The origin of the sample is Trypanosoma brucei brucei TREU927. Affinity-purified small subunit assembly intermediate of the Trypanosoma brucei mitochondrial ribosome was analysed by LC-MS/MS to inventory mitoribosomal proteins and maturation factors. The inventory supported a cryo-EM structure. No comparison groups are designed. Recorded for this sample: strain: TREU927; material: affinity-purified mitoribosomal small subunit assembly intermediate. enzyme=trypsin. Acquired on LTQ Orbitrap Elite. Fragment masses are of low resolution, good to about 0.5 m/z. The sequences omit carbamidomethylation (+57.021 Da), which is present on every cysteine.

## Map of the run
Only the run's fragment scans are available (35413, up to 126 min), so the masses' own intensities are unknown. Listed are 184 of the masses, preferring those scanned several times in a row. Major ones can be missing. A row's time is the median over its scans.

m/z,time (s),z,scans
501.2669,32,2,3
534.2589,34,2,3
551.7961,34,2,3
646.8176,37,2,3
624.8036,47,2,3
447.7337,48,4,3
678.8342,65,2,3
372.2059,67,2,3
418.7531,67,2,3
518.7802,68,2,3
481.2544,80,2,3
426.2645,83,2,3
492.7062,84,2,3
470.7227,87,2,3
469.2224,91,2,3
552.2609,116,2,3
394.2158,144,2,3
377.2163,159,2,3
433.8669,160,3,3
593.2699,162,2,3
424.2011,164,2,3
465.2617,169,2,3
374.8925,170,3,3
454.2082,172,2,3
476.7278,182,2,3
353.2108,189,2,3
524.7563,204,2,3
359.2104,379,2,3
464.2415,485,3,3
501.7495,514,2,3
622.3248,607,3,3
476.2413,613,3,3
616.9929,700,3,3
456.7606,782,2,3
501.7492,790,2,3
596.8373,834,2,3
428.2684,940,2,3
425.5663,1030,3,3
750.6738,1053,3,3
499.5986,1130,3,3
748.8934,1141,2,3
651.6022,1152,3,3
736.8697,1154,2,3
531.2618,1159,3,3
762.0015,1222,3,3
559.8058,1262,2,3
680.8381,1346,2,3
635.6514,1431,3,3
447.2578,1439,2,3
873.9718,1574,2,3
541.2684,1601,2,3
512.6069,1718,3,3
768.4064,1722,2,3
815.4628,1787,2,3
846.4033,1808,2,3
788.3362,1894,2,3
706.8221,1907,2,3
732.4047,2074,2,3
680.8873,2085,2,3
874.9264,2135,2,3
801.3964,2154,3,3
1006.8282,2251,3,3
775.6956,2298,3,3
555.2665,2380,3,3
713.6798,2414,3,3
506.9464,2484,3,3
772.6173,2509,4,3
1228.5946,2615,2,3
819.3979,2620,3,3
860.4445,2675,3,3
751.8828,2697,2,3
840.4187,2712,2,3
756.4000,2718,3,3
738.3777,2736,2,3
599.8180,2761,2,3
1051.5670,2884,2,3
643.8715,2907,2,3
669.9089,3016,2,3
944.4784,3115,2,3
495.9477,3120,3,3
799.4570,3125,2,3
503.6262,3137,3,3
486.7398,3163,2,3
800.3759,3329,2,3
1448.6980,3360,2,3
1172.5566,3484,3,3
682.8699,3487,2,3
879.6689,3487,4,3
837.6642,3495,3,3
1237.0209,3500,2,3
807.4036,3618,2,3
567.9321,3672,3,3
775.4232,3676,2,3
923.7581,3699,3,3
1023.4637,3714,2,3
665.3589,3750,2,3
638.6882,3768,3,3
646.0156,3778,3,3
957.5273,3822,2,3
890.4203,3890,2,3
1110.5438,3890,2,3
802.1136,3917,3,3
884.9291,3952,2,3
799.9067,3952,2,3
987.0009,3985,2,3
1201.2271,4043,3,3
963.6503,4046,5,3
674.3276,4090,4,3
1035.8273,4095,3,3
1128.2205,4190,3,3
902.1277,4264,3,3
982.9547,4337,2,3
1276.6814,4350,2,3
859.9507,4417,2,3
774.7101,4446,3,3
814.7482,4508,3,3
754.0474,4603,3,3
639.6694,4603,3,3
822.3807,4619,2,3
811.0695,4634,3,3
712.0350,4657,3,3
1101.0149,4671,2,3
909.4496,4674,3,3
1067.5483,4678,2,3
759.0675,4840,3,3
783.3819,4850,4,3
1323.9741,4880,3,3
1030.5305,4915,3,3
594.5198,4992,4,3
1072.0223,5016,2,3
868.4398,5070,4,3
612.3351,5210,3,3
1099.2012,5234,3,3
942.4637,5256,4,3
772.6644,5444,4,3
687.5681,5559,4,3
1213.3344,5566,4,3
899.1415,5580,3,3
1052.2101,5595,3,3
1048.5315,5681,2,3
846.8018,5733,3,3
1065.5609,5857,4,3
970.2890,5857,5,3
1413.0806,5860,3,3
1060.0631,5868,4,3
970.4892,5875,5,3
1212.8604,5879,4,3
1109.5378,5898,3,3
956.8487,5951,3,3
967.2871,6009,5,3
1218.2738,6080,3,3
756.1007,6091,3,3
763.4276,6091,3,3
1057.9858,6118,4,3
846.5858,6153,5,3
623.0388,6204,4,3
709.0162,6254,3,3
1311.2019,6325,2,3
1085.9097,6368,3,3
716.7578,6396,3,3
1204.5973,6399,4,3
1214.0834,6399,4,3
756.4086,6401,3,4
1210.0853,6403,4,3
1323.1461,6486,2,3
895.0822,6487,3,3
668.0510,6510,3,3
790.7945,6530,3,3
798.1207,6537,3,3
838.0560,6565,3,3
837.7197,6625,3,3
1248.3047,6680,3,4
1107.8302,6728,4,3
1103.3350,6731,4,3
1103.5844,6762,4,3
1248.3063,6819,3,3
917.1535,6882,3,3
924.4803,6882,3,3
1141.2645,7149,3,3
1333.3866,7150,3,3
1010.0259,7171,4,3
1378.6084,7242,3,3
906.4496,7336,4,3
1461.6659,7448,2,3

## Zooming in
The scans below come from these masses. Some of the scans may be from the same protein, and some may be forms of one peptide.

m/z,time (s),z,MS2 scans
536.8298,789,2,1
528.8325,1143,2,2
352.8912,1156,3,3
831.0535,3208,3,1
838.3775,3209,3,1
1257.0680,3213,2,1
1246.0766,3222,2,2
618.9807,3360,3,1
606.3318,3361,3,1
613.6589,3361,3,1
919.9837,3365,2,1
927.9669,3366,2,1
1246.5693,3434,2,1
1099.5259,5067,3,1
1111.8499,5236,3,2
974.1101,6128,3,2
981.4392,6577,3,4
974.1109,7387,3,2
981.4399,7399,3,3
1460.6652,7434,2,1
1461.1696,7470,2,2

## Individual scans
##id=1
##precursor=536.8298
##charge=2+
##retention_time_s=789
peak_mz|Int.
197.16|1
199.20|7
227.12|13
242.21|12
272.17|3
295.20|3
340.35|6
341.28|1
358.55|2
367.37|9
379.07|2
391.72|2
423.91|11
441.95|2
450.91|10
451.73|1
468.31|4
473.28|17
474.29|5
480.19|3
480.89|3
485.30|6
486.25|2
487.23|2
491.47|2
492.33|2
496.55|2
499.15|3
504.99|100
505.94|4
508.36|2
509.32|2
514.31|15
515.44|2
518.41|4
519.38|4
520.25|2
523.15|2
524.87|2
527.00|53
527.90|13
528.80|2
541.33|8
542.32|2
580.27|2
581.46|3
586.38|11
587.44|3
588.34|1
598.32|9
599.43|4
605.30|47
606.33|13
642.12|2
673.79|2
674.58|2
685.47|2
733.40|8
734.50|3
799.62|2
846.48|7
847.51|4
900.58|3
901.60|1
Ions assigned:
ion	m/z
y5	605.30
y6^2+	367.37
y7	846.48
y7^2+	423.91
b2	227.12
b3	340.35
b4	468.31
a2	199.20
y5 M+1	606.33
y7 M+1	847.51
Rank 1: LLLKPSVM[+15.9949]R, secure, 99%
From: RESC1/2 CYTH-like domain-containing protein (Tb07.22O10.680, Q57XL7)

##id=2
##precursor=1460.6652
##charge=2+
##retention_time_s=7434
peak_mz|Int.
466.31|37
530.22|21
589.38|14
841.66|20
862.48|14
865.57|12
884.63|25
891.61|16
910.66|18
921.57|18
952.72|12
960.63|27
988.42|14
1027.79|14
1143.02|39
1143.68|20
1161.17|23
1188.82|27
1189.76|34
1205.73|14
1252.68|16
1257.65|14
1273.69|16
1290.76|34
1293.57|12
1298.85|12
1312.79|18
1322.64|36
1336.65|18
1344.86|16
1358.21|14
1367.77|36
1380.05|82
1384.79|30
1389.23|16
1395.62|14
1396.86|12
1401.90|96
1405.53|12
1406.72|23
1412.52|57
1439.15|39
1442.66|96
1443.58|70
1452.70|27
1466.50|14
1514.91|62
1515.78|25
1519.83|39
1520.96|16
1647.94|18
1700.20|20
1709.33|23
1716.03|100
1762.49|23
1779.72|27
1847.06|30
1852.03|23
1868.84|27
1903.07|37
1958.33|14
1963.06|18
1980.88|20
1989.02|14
Ions assigned:
ion	m/z
y4	466.31
y7	841.66
y9	1027.79
y11	1273.69
y12	1401.90
y13	1514.91
y15	1716.03
y16	1847.06
y21^2+	1290.76
b7	960.63
b9	1205.73
b11	1406.72
b12	1519.83
b13	1647.94
y8-H2O	952.72
y12-NH3	1384.79
b9-NH3 or y20-H2O^2+	1188.82
y13 M+1	1515.78
b12 M+1	1520.96
Rank 1: VLQWCCLNMSNLQMDGELYVDFGK, probable, 90%
From: RESC1/2 CYTH-like domain-containing protein (Tb07.22O10.680, Q57XL7)

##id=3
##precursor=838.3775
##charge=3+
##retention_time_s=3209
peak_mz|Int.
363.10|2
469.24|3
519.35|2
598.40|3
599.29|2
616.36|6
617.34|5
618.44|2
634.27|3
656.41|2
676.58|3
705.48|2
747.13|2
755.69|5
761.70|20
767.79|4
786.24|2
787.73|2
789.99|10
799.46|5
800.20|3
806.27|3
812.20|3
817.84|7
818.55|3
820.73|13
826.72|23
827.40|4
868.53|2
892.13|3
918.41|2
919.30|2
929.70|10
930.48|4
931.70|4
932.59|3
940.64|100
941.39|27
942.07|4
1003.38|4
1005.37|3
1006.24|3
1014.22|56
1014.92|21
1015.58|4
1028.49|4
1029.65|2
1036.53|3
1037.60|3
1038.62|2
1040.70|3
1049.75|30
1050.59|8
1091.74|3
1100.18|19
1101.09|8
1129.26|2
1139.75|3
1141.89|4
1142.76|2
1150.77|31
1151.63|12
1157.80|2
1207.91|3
Ions assigned:
ion	m/z
y3	363.10
y7	705.48
y8	868.53
y9	1028.49
y14^2+	789.99
y16^2+	892.13
y17^2+	940.64
y18^2+	1014.22
y19^2+	1049.75
y20^2+	1100.18
y21^2+	1150.77
b6	634.27
b5-H2O	469.24
b6-H2O	616.36
b9-NH3	918.41
y9 M+1	1029.65
Rank 1: VNTTAFPGFPSNTECYTLGASEK with a sodium ion in place of a proton (+21.982 Da) (unlocalised), probable, 90%
From: RESC1/2 CYTH-like domain-containing protein (Tb07.22O10.680, Q57XL7)

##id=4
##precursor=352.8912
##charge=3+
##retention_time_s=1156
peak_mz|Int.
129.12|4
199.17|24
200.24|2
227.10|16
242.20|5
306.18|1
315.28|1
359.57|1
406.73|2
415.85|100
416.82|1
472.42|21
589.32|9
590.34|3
Relative to scan 1, this peptide measures about 15.99 Da lighter. The peaks in common include that scan's b2. Moved by the same mass, divided by the ion's charge: that scan's y5 to 589.32, y7^2+ to 415.85.
Ions assigned:
ion	m/z
y2	306.18
y5	589.32
y7^2+	415.85
y8^2+	472.42
b2	227.10
y7-H2O^2+	406.73
a2	199.17
y5 M+1	590.34
Rank 1: LLLKPSVMR, secure, 99%
From: RESC1/2 CYTH-like domain-containing protein (Tb07.22O10.680, Q57XL7)

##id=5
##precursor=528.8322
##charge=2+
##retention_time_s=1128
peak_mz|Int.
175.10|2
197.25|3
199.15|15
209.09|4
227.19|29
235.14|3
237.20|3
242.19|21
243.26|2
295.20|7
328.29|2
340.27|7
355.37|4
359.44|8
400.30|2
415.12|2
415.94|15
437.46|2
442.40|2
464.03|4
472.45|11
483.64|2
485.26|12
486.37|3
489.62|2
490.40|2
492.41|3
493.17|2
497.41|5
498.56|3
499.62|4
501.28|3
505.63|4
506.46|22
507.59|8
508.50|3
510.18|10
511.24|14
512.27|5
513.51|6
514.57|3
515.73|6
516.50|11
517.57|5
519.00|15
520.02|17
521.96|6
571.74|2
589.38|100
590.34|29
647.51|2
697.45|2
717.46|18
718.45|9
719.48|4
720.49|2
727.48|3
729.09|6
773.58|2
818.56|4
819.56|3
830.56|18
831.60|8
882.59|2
Same neutral mass as scan 4, in a different charge state and at about the same time. Shared peaks include scan 4's b2, y5, y7^2+ and y8^2+.
Ions assigned:
ion	m/z
y1	175.10
y4	492.41
y5	589.38
y5^2+	295.20
y6	717.46
y7	830.56
y7^2+	415.94
y8^2+	472.45
b2	227.19
b3	340.27
b8	882.59
a2	199.15
p-H2O^2+	520.02
y5 M+1	590.34
y6 M+1	718.45
y7 M+1	831.60
Rank 1: LLLKPSVMR, secure, 99%
From: RESC1/2 CYTH-like domain-containing protein (Tb07.22O10.680, Q57XL7)

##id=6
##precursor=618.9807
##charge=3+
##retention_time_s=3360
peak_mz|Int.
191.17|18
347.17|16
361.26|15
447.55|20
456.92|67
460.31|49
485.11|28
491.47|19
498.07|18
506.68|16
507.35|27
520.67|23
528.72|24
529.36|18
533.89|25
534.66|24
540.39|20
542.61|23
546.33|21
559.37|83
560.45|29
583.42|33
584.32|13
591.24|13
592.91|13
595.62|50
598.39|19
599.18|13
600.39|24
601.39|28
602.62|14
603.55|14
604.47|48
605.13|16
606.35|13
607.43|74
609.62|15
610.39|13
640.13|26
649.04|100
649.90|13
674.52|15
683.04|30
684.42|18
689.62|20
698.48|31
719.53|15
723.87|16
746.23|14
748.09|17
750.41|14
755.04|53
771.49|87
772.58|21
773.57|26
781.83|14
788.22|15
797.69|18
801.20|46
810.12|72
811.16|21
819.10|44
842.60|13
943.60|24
Ions assigned: nothing assigned
Rank 1: unassigned

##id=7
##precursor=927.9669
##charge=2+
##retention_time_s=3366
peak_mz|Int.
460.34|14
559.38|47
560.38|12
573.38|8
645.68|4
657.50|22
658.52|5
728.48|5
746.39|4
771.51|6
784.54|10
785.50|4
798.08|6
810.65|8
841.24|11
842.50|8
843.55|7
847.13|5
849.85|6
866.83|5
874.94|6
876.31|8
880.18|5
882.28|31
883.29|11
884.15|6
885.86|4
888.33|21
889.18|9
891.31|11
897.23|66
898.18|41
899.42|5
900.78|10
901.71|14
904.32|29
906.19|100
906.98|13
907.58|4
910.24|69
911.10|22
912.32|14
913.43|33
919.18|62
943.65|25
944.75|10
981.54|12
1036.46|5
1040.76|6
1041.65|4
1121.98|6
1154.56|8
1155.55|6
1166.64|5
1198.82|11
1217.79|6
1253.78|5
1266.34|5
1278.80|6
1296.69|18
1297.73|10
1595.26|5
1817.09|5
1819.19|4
Ions assigned:
ion	m/z
y5	559.38
y7	771.51
y8	842.50
y9	943.65
b5	573.38
b12	1296.69
y6-NH3	657.50
y11-NH3	1166.64
b4 or y4	460.34
p-H2O^2+	919.18
y5 M+1	560.38
y6-NH3 M+1	658.52
y9 M+1	944.75
b12 M+1	1297.73
Rank 1: AFQLLVSDTAPDVVVSR + a calcium ion in place of two protons (+37.947 Da) (site open), uncertain, 40%
From: RESC1/2 CYTH-like domain-containing protein (Tb07.22O10.680, Q57XL7), if the peptide is right

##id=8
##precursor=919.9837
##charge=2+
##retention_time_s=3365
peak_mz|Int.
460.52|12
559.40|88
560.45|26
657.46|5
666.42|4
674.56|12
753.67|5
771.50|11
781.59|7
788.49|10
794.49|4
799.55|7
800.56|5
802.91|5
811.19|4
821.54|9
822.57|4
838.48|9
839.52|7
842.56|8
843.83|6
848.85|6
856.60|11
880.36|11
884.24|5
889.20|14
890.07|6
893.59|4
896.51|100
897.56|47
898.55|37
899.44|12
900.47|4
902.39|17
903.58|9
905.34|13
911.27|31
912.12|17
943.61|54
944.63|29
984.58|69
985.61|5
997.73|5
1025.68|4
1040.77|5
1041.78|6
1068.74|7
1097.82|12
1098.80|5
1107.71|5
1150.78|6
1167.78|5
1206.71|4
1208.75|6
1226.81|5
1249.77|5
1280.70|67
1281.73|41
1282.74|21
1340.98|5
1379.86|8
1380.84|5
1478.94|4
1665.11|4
Ions assigned:
ion	m/z
y5	559.40
y6	674.56
y7	771.50
y8	842.56
y9	943.61
y11	1167.78
y13	1379.86
y15^2+	811.19
b8	896.51
b10	1068.74
b12	1280.70
b14	1478.94
y6-NH3	657.46
y12-NH3	1249.77
y4 or b4	460.52
p-H2O^2+	911.27
y5 M+1	560.45
b8 M+1	897.56
y9 M+1	944.63
b12 M+1	1281.73
y13 M+1	1380.84
Rank 1: AFQLLVSDTAPDVVVSR with a sodium ion in place of a proton (+21.982 Da) (unlocalised), probable, 90%
From: RESC1/2 CYTH-like domain-containing protein (Tb07.22O10.680, Q57XL7)

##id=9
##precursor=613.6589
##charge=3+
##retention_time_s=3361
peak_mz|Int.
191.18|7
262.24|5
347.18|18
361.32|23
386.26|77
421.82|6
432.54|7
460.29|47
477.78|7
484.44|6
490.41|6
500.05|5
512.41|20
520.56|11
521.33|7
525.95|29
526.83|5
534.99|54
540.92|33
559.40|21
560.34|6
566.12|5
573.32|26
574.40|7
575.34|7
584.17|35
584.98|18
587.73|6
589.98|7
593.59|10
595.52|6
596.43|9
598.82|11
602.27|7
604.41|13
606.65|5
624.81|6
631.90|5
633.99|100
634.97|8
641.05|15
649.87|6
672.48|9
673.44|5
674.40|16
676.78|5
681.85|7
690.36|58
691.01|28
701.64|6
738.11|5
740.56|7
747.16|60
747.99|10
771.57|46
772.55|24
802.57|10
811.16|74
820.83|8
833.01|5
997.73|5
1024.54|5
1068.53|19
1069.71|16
Same neutral mass as scan 8, in a different charge state and at about the same time. Recurring here: scan 8's b10, y5, y6, y7 and y15^2+.
Ions assigned:
ion	m/z
y2	262.24
y3	361.32
y5	559.40
y6	674.40
y7	771.57
y7^2+	386.26
y8^2+	421.82
y10^2+	540.92
y11^2+	584.17
y12^2+	633.99
y14^2+	747.16
y15^2+	811.16
b3	347.18
b5	573.32
b6	672.48
b10	1068.53
b10^2+	534.99
b12^2+	641.05
b16^2+	833.01
y12-H2O^2+	624.81
b9-H2O^2+	490.41
b10-H2O^2+	525.95
b12-H2O^2+	631.90
a2	191.18
y4 or b4	460.29
y13^2+ or b13^2+	690.36
y5 M+1	560.34
b6 M+1	673.44
y7 M+1	772.55
b10 M+1	1069.71
Rank 1: AFQLLVSDTAPDVVVSR, carrying a sodium ion in place of a proton (+21.982 Da) at an undetermined site, probable, 90%
From: RESC1/2 CYTH-like domain-containing protein (Tb07.22O10.680, Q57XL7)

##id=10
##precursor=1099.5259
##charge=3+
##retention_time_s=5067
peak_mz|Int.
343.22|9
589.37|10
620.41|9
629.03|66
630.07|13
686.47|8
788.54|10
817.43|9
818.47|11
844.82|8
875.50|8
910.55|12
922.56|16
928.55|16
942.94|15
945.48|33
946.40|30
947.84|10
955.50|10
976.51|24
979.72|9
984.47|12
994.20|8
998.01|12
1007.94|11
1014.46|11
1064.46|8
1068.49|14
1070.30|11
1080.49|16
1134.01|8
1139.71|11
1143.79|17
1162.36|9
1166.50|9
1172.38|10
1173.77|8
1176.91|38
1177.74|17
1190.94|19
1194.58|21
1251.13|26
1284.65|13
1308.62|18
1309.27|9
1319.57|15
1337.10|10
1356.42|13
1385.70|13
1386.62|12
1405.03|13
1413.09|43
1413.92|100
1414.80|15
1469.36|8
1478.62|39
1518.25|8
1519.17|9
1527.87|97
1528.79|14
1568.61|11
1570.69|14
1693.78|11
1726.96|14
Ions assigned:
ion	m/z
y3	343.22
y5	589.37
y8	788.54
y10	1080.49
y12	1284.65
y15	1570.69
y22^2+	1176.91
b6	686.47
b7	817.43
b8	945.48
b12	1385.70
b15	1726.96
b21^2+	1190.94
b24^2+	1319.57
b18-H2O^2+	998.01
b28-H2O^2+	1518.25
a9	1014.46
b12 M+1	1386.62
Rank 1: WNQASVMQPETLLDLSQAGFYEGAAN[+0.9840]MVPK, probable, 85%
From: RESC1/2 CYTH-like domain-containing protein (Tb07.22O10.680, Q57XL7)

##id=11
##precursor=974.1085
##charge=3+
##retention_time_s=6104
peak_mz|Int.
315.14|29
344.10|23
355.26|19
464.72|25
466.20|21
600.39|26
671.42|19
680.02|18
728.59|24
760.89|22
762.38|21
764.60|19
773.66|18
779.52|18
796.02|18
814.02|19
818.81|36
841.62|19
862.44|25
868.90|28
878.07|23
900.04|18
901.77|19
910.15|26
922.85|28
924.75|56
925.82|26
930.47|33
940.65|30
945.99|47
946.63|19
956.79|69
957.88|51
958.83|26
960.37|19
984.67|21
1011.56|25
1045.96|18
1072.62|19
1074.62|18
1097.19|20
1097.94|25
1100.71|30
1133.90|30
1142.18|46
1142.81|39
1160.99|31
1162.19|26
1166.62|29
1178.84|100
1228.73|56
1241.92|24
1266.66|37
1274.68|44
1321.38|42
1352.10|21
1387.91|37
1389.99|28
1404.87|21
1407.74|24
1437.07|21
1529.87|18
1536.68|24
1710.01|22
Same neutral mass as scan 2, in a different charge state, but 22 min earlier. Shared peaks include scan 2's b7, y4 and y7.
Ions assigned:
ion	m/z
y4	466.20
y6	728.59
y7	841.62
y10	1142.81
b7	960.37
b8	1074.62
b18^2+	1097.19
b19^2+	1178.84
b23^2+	1387.91
b10-H2O	1274.68
Rank 1: VLQWCCLNMSNLQMDGELYVDFGK, probable, 90%
From: RESC1/2 CYTH-like domain-containing protein (Tb07.22O10.680, Q57XL7)

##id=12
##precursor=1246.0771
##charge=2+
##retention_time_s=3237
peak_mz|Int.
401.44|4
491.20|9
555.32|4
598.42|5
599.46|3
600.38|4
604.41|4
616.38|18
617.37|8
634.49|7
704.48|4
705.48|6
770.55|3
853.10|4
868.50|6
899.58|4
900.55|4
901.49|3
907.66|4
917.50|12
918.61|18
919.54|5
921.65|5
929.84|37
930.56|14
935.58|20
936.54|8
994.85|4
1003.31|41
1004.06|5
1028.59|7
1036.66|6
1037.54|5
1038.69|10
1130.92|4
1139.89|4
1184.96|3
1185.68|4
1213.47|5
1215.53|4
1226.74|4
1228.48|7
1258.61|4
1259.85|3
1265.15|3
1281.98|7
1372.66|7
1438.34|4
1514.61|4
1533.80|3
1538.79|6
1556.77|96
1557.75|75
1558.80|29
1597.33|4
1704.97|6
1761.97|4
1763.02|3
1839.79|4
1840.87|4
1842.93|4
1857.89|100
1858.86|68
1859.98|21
Against scan 3, this peptide measures about 21.97 Da lighter. The peaks in common include that scan's b6, y7, y8 and y9. Shifted by that mass, divided by the ion's charge: scan 3's y17^2+ to 929.84, y18^2+ to 1003.31, y19^2+ to 1038.69.
Ions assigned:
ion	m/z
y5	491.20
y6	604.41
y7	705.48
y8	868.50
y9	1028.59
y11	1258.61
y12	1372.66
y14	1556.77
y17	1857.89
y17^2+	929.84
y18^2+	1003.31
y19^2+	1038.69
b6	634.49
b9	935.58
y14-H2O	1538.79
y17-H2O	1839.79
b6-H2O	616.38
b8-H2O	770.55
b9-H2O	917.50
b9-NH3	918.61
a9	907.66
b9-NH3 M+1	919.54
b9 M+1	936.54
y14 M+1	1557.75
y17 M+1	1858.86
Rank 1: VNTTAFPGFPSNTECYTLGASEK, secure, 99%
From: RESC1/2 CYTH-like domain-containing protein (Tb07.22O10.680, Q57XL7)

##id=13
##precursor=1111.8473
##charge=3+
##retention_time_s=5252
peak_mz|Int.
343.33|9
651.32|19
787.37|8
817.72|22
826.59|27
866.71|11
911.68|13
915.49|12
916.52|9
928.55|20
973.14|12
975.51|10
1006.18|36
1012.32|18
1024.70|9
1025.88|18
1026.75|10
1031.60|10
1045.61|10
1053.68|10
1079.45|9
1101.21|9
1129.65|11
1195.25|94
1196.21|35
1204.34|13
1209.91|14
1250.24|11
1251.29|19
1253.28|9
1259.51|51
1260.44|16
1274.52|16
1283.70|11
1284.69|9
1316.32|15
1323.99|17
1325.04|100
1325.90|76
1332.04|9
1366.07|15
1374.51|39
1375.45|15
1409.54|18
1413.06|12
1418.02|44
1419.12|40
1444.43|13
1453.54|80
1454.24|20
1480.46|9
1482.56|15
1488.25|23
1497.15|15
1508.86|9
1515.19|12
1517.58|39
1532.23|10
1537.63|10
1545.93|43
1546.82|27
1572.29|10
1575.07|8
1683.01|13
Relative to scan 10, this peptide measures about 36.96 Da heavier. The peaks in common include that scan's y3. Shifted by that mass, divided by the ion's charge: that scan's b21^2+ to 1209.91, y22^2+ to 1195.25.
Ions assigned:
ion	m/z
y3	343.33
y8	787.37
y10	1079.45
y12	1283.70
y14	1482.56
y16	1683.01
y19^2+	1012.32
y22^2+	1195.25
y23^2+	1259.51
y24^2+	1325.04
y25^2+	1374.51
y26^2+	1418.02
y27^2+	1453.54
y28^2+	1517.58
b18^2+	1025.88
b21^2+	1209.91
b22^2+	1274.52
b28^2+	1545.93
y23-H2O^2+	1250.24
b19-H2O^2+	1045.61
y12 M+1	1284.69
Rank 1: WNQASVMQPETLLDLSQAGFYEGAANMVPK and a potassium ion in place of a proton (+37.956 Da), position not fixed by the fragments, probable, 90%
From: RESC1/2 CYTH-like domain-containing protein (Tb07.22O10.680, Q57XL7)

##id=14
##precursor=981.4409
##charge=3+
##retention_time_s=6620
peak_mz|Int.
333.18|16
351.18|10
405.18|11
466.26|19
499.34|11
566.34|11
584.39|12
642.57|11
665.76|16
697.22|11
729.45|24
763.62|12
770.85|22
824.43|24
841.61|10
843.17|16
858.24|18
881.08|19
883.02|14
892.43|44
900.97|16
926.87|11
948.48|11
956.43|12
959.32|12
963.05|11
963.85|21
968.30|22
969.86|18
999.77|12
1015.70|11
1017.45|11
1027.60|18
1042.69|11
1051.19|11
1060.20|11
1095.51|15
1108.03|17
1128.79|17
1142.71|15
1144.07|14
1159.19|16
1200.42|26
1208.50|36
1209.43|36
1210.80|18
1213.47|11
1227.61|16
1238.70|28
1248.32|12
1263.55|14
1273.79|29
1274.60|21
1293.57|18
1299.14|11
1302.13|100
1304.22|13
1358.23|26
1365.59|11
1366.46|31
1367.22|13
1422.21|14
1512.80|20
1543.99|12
Ions assigned: nothing assigned
Rank 1: no confident match

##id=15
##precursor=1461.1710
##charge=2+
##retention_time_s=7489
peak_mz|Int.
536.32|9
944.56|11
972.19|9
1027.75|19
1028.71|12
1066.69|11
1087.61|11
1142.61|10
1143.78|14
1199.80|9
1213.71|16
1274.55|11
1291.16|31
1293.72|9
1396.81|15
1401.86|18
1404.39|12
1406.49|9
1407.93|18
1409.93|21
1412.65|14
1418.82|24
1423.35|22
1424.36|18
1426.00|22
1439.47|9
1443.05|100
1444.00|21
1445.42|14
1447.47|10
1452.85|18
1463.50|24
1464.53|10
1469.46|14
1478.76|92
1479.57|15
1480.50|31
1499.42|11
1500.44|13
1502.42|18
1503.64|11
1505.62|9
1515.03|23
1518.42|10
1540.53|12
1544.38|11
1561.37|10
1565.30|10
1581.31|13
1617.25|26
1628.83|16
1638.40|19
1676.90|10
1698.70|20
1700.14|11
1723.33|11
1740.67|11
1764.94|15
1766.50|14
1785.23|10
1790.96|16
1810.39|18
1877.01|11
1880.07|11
Ions assigned:
ion	m/z
y9	1027.75
y10	1142.61
y12	1401.86
y13	1515.03
y14	1628.83
b15-NH3	1877.01
y9 M+1	1028.71
Rank 1: VLQWCCLNMSNLQMDGELYVDFGK at M+1, uncertain, 40% / VLQWCCLN[+0.9840]MSNLQMDGELYVDFGK, outside chance, 15%
Either deamidation, or the instrument picked a heavier isotope.
From: RESC1/2 CYTH-like domain-containing protein (Tb07.22O10.680, Q57XL7), if the peptide is right

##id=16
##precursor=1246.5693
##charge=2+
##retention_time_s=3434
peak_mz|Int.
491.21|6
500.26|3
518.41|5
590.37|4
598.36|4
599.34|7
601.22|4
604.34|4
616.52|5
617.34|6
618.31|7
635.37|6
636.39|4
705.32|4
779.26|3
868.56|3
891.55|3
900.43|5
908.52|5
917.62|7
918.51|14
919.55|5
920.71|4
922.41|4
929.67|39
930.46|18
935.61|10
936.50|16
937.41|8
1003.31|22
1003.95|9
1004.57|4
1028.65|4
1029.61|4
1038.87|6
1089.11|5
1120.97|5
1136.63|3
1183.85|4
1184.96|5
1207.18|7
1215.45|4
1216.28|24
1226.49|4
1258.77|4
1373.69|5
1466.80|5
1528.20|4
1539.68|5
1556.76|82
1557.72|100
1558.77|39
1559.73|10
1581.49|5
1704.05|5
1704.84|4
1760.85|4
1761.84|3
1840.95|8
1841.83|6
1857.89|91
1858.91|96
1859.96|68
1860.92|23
Against scan 12, this peptide measures about 0.98 Da heavier. The peaks in common include that scan's y5, y6, y7, y8, y9, y11, y17^2+ and y18^2+.
Ions assigned:
ion	m/z
y5	491.21
y6	604.34
y7	705.32
y8	868.56
y9	1028.65
y11	1258.77
y12	1373.69
y14	1557.72
y17	1858.91
y17^2+	929.67
y18^2+	1003.31
b9	935.61
y14-H2O	1539.68
y17-H2O	1840.95
b6-H2O	616.52
b6-NH3	617.34
b9-H2O	917.62
b9-NH3	918.51
a10	1004.57
b9-NH3 M+1	919.55
y14 M+1	1558.77
y17 M+1	1859.96
Rank 1: VNTTAFPGFPSN[+0.9840]TECYTLGASEK, uncertain, 55% / VN[+0.9840]TTAFPGFPSNTECYTLGASEK, outside chance, 35%
Too few site-determining ions to place the modification firmly.
From: RESC1/2 CYTH-like domain-containing protein (Tb07.22O10.680, Q57XL7)

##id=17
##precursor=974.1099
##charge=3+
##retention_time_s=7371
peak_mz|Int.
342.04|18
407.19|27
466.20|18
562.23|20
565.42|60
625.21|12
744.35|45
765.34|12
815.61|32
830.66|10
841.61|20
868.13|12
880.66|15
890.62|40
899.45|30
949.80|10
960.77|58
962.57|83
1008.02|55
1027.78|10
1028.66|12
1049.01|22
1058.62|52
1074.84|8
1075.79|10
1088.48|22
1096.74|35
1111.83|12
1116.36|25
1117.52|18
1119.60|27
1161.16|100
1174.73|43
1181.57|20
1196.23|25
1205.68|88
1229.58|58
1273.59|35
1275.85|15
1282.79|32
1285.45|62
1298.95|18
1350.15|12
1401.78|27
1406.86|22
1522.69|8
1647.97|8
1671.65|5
Same precursor as scan 11, but 21 min later. The peaks in common include that scan's b7, b8, y4 and y7.
Ions assigned:
ion	m/z
y4	466.20
y5	565.42
y7	841.61
y9	1027.78
y11	1273.59
y12	1401.78
b7	960.77
b8	1074.84
b9	1205.68
b11	1406.86
b13	1647.97
b21^2+	1285.45
y18-H2O^2+	1028.66
b22-H2O^2+	1350.15
Rank 1: VLQWCCLNMSNLQMDGELYVDFGK, probable, 90%
From: RESC1/2 CYTH-like domain-containing protein (Tb07.22O10.680, Q57XL7)

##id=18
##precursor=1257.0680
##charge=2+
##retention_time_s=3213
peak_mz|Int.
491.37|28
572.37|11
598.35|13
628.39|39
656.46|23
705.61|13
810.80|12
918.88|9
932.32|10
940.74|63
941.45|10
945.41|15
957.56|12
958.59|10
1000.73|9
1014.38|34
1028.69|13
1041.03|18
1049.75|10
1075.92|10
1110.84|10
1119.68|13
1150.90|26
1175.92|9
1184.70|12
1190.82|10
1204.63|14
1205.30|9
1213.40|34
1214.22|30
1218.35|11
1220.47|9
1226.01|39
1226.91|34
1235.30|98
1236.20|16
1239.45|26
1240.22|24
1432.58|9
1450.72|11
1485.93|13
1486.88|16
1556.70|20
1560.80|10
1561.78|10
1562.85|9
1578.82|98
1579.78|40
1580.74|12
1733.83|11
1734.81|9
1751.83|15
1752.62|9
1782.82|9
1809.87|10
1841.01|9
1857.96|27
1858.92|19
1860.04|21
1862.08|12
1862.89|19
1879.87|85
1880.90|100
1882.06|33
Ions assigned:
ion	m/z
y5	491.37
y7	705.61
y9	1028.69
y14	1578.82
y16	1782.82
y17	1879.87
y17^2+	940.74
y18^2+	1014.38
y19^2+	1049.75
y21^2+	1150.90
b11	1119.68
b14	1485.93
y14-H2O	1560.80
y14-NH3	1561.78
y17-NH3	1862.89
y14-NH3 M+1	1562.85
y14 M+1	1579.78
y17 M+1	1880.90
Rank 1: VNTTAFPGFPSNTECYTLGASEK with a sodium ion in place of a proton (+21.982 Da); the site is not settled, uncertain, 40%
From: RESC1/2 CYTH-like domain-containing protein (Tb07.22O10.680, Q57XL7), if the peptide is right

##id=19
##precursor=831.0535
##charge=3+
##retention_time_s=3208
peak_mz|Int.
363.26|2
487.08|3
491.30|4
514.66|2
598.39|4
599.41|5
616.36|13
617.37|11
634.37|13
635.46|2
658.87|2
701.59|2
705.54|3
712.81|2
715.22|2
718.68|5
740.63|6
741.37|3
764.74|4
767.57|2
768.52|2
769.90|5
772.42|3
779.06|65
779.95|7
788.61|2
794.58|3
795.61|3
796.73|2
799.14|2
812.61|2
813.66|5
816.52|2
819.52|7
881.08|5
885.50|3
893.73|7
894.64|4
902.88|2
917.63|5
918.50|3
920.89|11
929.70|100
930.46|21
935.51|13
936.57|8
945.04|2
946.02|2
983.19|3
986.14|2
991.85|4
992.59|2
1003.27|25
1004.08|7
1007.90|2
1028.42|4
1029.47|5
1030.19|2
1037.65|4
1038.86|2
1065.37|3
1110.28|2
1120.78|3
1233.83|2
The same neutral mass as scan 12, at another charge and at about the same time. Recurring here: scan 12's b6, b9, y5, y7, y9, y17^2+ and y18^2+.
Ions assigned:
ion	m/z
y3	363.26
y5	491.30
y7	705.54
y9	1028.42
y14^2+	779.06
y16^2+	881.08
y17^2+	929.70
y18^2+	1003.27
b6	634.37
b8	788.61
b9	935.51
b6-H2O	616.36
y17-H2O^2+ or y17-NH3^2+	920.89
b6 M+1	635.46
b9 M+1	936.57
Rank 1: VNTTAFPGFPSNTECYTLGASEK, secure, 99%
From: RESC1/2 CYTH-like domain-containing protein (Tb07.22O10.680, Q57XL7)

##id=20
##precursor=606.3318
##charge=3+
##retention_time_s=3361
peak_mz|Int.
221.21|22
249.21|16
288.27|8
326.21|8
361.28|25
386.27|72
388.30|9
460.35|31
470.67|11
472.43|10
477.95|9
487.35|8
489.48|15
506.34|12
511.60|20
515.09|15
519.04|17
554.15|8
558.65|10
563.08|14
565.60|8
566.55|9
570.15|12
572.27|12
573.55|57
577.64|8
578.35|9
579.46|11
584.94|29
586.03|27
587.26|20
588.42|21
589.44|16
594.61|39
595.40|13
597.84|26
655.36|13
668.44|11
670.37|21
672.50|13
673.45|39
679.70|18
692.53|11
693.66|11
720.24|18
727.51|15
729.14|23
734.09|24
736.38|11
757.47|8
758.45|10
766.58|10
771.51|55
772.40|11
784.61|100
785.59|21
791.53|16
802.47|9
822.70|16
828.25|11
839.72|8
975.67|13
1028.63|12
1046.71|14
Compared with scan 9, the neutral mass is about 21.98 Da lighter. Recurring here: that scan's b6, y3, y7 and y7^2+. Shifted by that mass, divided by the ion's charge: scan 9's y11^2+ to 573.55.
Ions assigned:
ion	m/z
y3	361.28
y7	771.51
y7^2+	386.27
y9^2+	472.43
y11^2+	573.55
b6	672.50
b9	975.67
b11^2+	572.27
b14^2+	729.14
b10-H2O	1028.63
y4 or b4	460.35
y13^2+ or b13^2+	679.70
y7 M+1	772.40
Rank 1: AFQLLVSDTAPDVVVSR, secure, 99%
From: RESC1/2 CYTH-like domain-containing protein (Tb07.22O10.680, Q57XL7)

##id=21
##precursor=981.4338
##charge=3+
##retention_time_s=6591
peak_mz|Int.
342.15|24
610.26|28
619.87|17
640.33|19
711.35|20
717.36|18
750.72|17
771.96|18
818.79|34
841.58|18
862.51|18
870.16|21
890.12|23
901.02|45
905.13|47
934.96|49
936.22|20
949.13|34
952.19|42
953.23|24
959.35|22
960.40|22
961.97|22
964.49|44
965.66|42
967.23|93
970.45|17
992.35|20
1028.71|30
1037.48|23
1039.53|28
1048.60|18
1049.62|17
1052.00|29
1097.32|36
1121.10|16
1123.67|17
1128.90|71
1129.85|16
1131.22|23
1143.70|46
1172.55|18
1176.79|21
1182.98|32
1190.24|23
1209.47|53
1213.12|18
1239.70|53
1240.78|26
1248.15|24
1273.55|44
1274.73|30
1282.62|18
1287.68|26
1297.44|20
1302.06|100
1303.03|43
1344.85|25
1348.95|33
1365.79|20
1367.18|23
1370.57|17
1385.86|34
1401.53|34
Ions assigned: nothing assigned
Rank 1: unidentified

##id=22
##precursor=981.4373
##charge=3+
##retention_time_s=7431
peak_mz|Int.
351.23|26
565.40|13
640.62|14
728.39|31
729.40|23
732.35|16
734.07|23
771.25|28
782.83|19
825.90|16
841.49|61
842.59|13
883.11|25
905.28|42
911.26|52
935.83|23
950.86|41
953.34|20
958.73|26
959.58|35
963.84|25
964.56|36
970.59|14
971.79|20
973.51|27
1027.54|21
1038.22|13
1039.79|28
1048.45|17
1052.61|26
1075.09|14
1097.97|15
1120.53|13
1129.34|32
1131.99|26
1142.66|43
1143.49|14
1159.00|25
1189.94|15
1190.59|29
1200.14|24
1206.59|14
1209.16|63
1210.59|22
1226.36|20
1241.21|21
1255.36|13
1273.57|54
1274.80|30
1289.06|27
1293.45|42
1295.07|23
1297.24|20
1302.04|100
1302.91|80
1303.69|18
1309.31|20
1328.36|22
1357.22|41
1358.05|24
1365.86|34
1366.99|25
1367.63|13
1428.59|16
Ions assigned: nothing assigned
Rank 1: not identified

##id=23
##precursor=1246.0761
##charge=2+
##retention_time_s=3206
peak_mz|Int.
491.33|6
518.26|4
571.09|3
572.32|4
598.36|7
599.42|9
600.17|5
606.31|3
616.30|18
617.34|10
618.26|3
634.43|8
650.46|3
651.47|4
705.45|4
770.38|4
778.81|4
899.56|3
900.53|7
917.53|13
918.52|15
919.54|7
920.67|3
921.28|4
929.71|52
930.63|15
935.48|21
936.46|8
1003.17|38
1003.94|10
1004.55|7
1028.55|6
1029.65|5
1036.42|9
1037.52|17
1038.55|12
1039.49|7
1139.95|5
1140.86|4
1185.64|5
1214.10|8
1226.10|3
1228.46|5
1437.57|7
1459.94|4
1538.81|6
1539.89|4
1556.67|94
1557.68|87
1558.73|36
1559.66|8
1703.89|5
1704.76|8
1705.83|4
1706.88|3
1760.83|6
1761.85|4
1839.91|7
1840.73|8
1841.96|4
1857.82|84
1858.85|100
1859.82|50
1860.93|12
Same neutral mass as scan 19, in a different charge state and at about the same time. Shared peaks include scan 19's b6, b9, y5, y7, y9, y14^2+, y17^2+ and y18^2+.
Ions assigned:
ion	m/z
y5	491.33
y7	705.45
y9	1028.55
y14	1556.67
y14^2+	778.81
y15	1703.89
y16	1760.83
y17	1857.82
y17^2+	929.71
y18^2+	1003.17
b6	634.43
b9	935.48
y14-H2O	1538.81
y17-H2O	1839.91
b6-H2O	616.30
b8-H2O	770.38
b9-H2O	917.53
b9-NH3	918.52
a6	606.31
a10	1004.55
b9-NH3 M+1	919.54
b9 M+1	936.46
y14-H2O M+1	1539.89
y14 M+1	1557.68
y16 M+1	1761.85
y17 M+1	1858.85
Rank 1: VNTTAFPGFPSNTECYTLGASEK, secure, 99%
From: RESC1/2 CYTH-like domain-containing protein (Tb07.22O10.680, Q57XL7)

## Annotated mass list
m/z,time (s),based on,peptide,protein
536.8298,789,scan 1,LLLKPSVM[+15.9949]R,Tb07.22O10.680
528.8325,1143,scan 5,LLLKPSVMR,Tb07.22O10.680
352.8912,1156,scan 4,LLLKPSVMR,Tb07.22O10.680
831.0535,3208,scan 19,VNTTAFPGFPSNTECYTLGASEK,Tb07.22O10.680
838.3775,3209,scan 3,"VNTTAFPGFPSNTECYTLGASEK and a sodium ion in place of a proton (+21.982 Da), position not fixed by the fragments",Tb07.22O10.680
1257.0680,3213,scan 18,VNTTAFPGFPSNTECYTLGASEK with a sodium ion in place of a proton (+21.982 Da) (unlocalised) (only a guess),"Tb07.22O10.680, if the peptide is right"
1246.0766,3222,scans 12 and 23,VNTTAFPGFPSNTECYTLGASEK,Tb07.22O10.680
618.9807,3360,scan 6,unknown,-
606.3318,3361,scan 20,AFQLLVSDTAPDVVVSR,Tb07.22O10.680
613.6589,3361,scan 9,AFQLLVSDTAPDVVVSR with a sodium ion in place of a proton (+21.982 Da) (unlocalised),Tb07.22O10.680
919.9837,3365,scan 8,"AFQLLVSDTAPDVVVSR plus a sodium ion in place of a proton (+21.982 Da), site not determined",Tb07.22O10.680
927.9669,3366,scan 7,"AFQLLVSDTAPDVVVSR and a calcium ion in place of two protons (+37.947 Da), position not fixed by the fragments (only a guess)","Tb07.22O10.680, if the peptide is right"
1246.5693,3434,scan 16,VNTTAFPGFPSN[+0.9840]TECYTLGASEK (site uncertain),Tb07.22O10.680
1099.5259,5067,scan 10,WNQASVMQPETLLDLSQAGFYEGAAN[+0.9840]MVPK,Tb07.22O10.680
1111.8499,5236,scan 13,"WNQASVMQPETLLDLSQAGFYEGAANMVPK, carrying a potassium ion in place of a proton (+37.956 Da) at an undetermined site",Tb07.22O10.680
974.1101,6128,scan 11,VLQWCCLNMSNLQMDGELYVDFGK,Tb07.22O10.680
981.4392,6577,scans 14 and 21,unknown,-
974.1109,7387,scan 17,VLQWCCLNMSNLQMDGELYVDFGK,Tb07.22O10.680
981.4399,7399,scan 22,unknown,-
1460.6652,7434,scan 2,VLQWCCLNMSNLQMDGELYVDFGK,Tb07.22O10.680
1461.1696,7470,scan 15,VLQWCCLNMSNLQMDGELYVDFGK at M+1 (only a guess),"Tb07.22O10.680, if the peptide is right"

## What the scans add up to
- Scans 1, 2, 3, 4, 5, 8, 9, 10, 11, 12, 13, 16, 17, 19, 20 and 23: 5 peptides of RESC1/2 CYTH-like domain-containing protein (Tb07.22O10.680, Q57XL7). These scans cover residues 126-195 and 206-238 of its 473 residues. Scans 7, 15 and 18 may belong here too.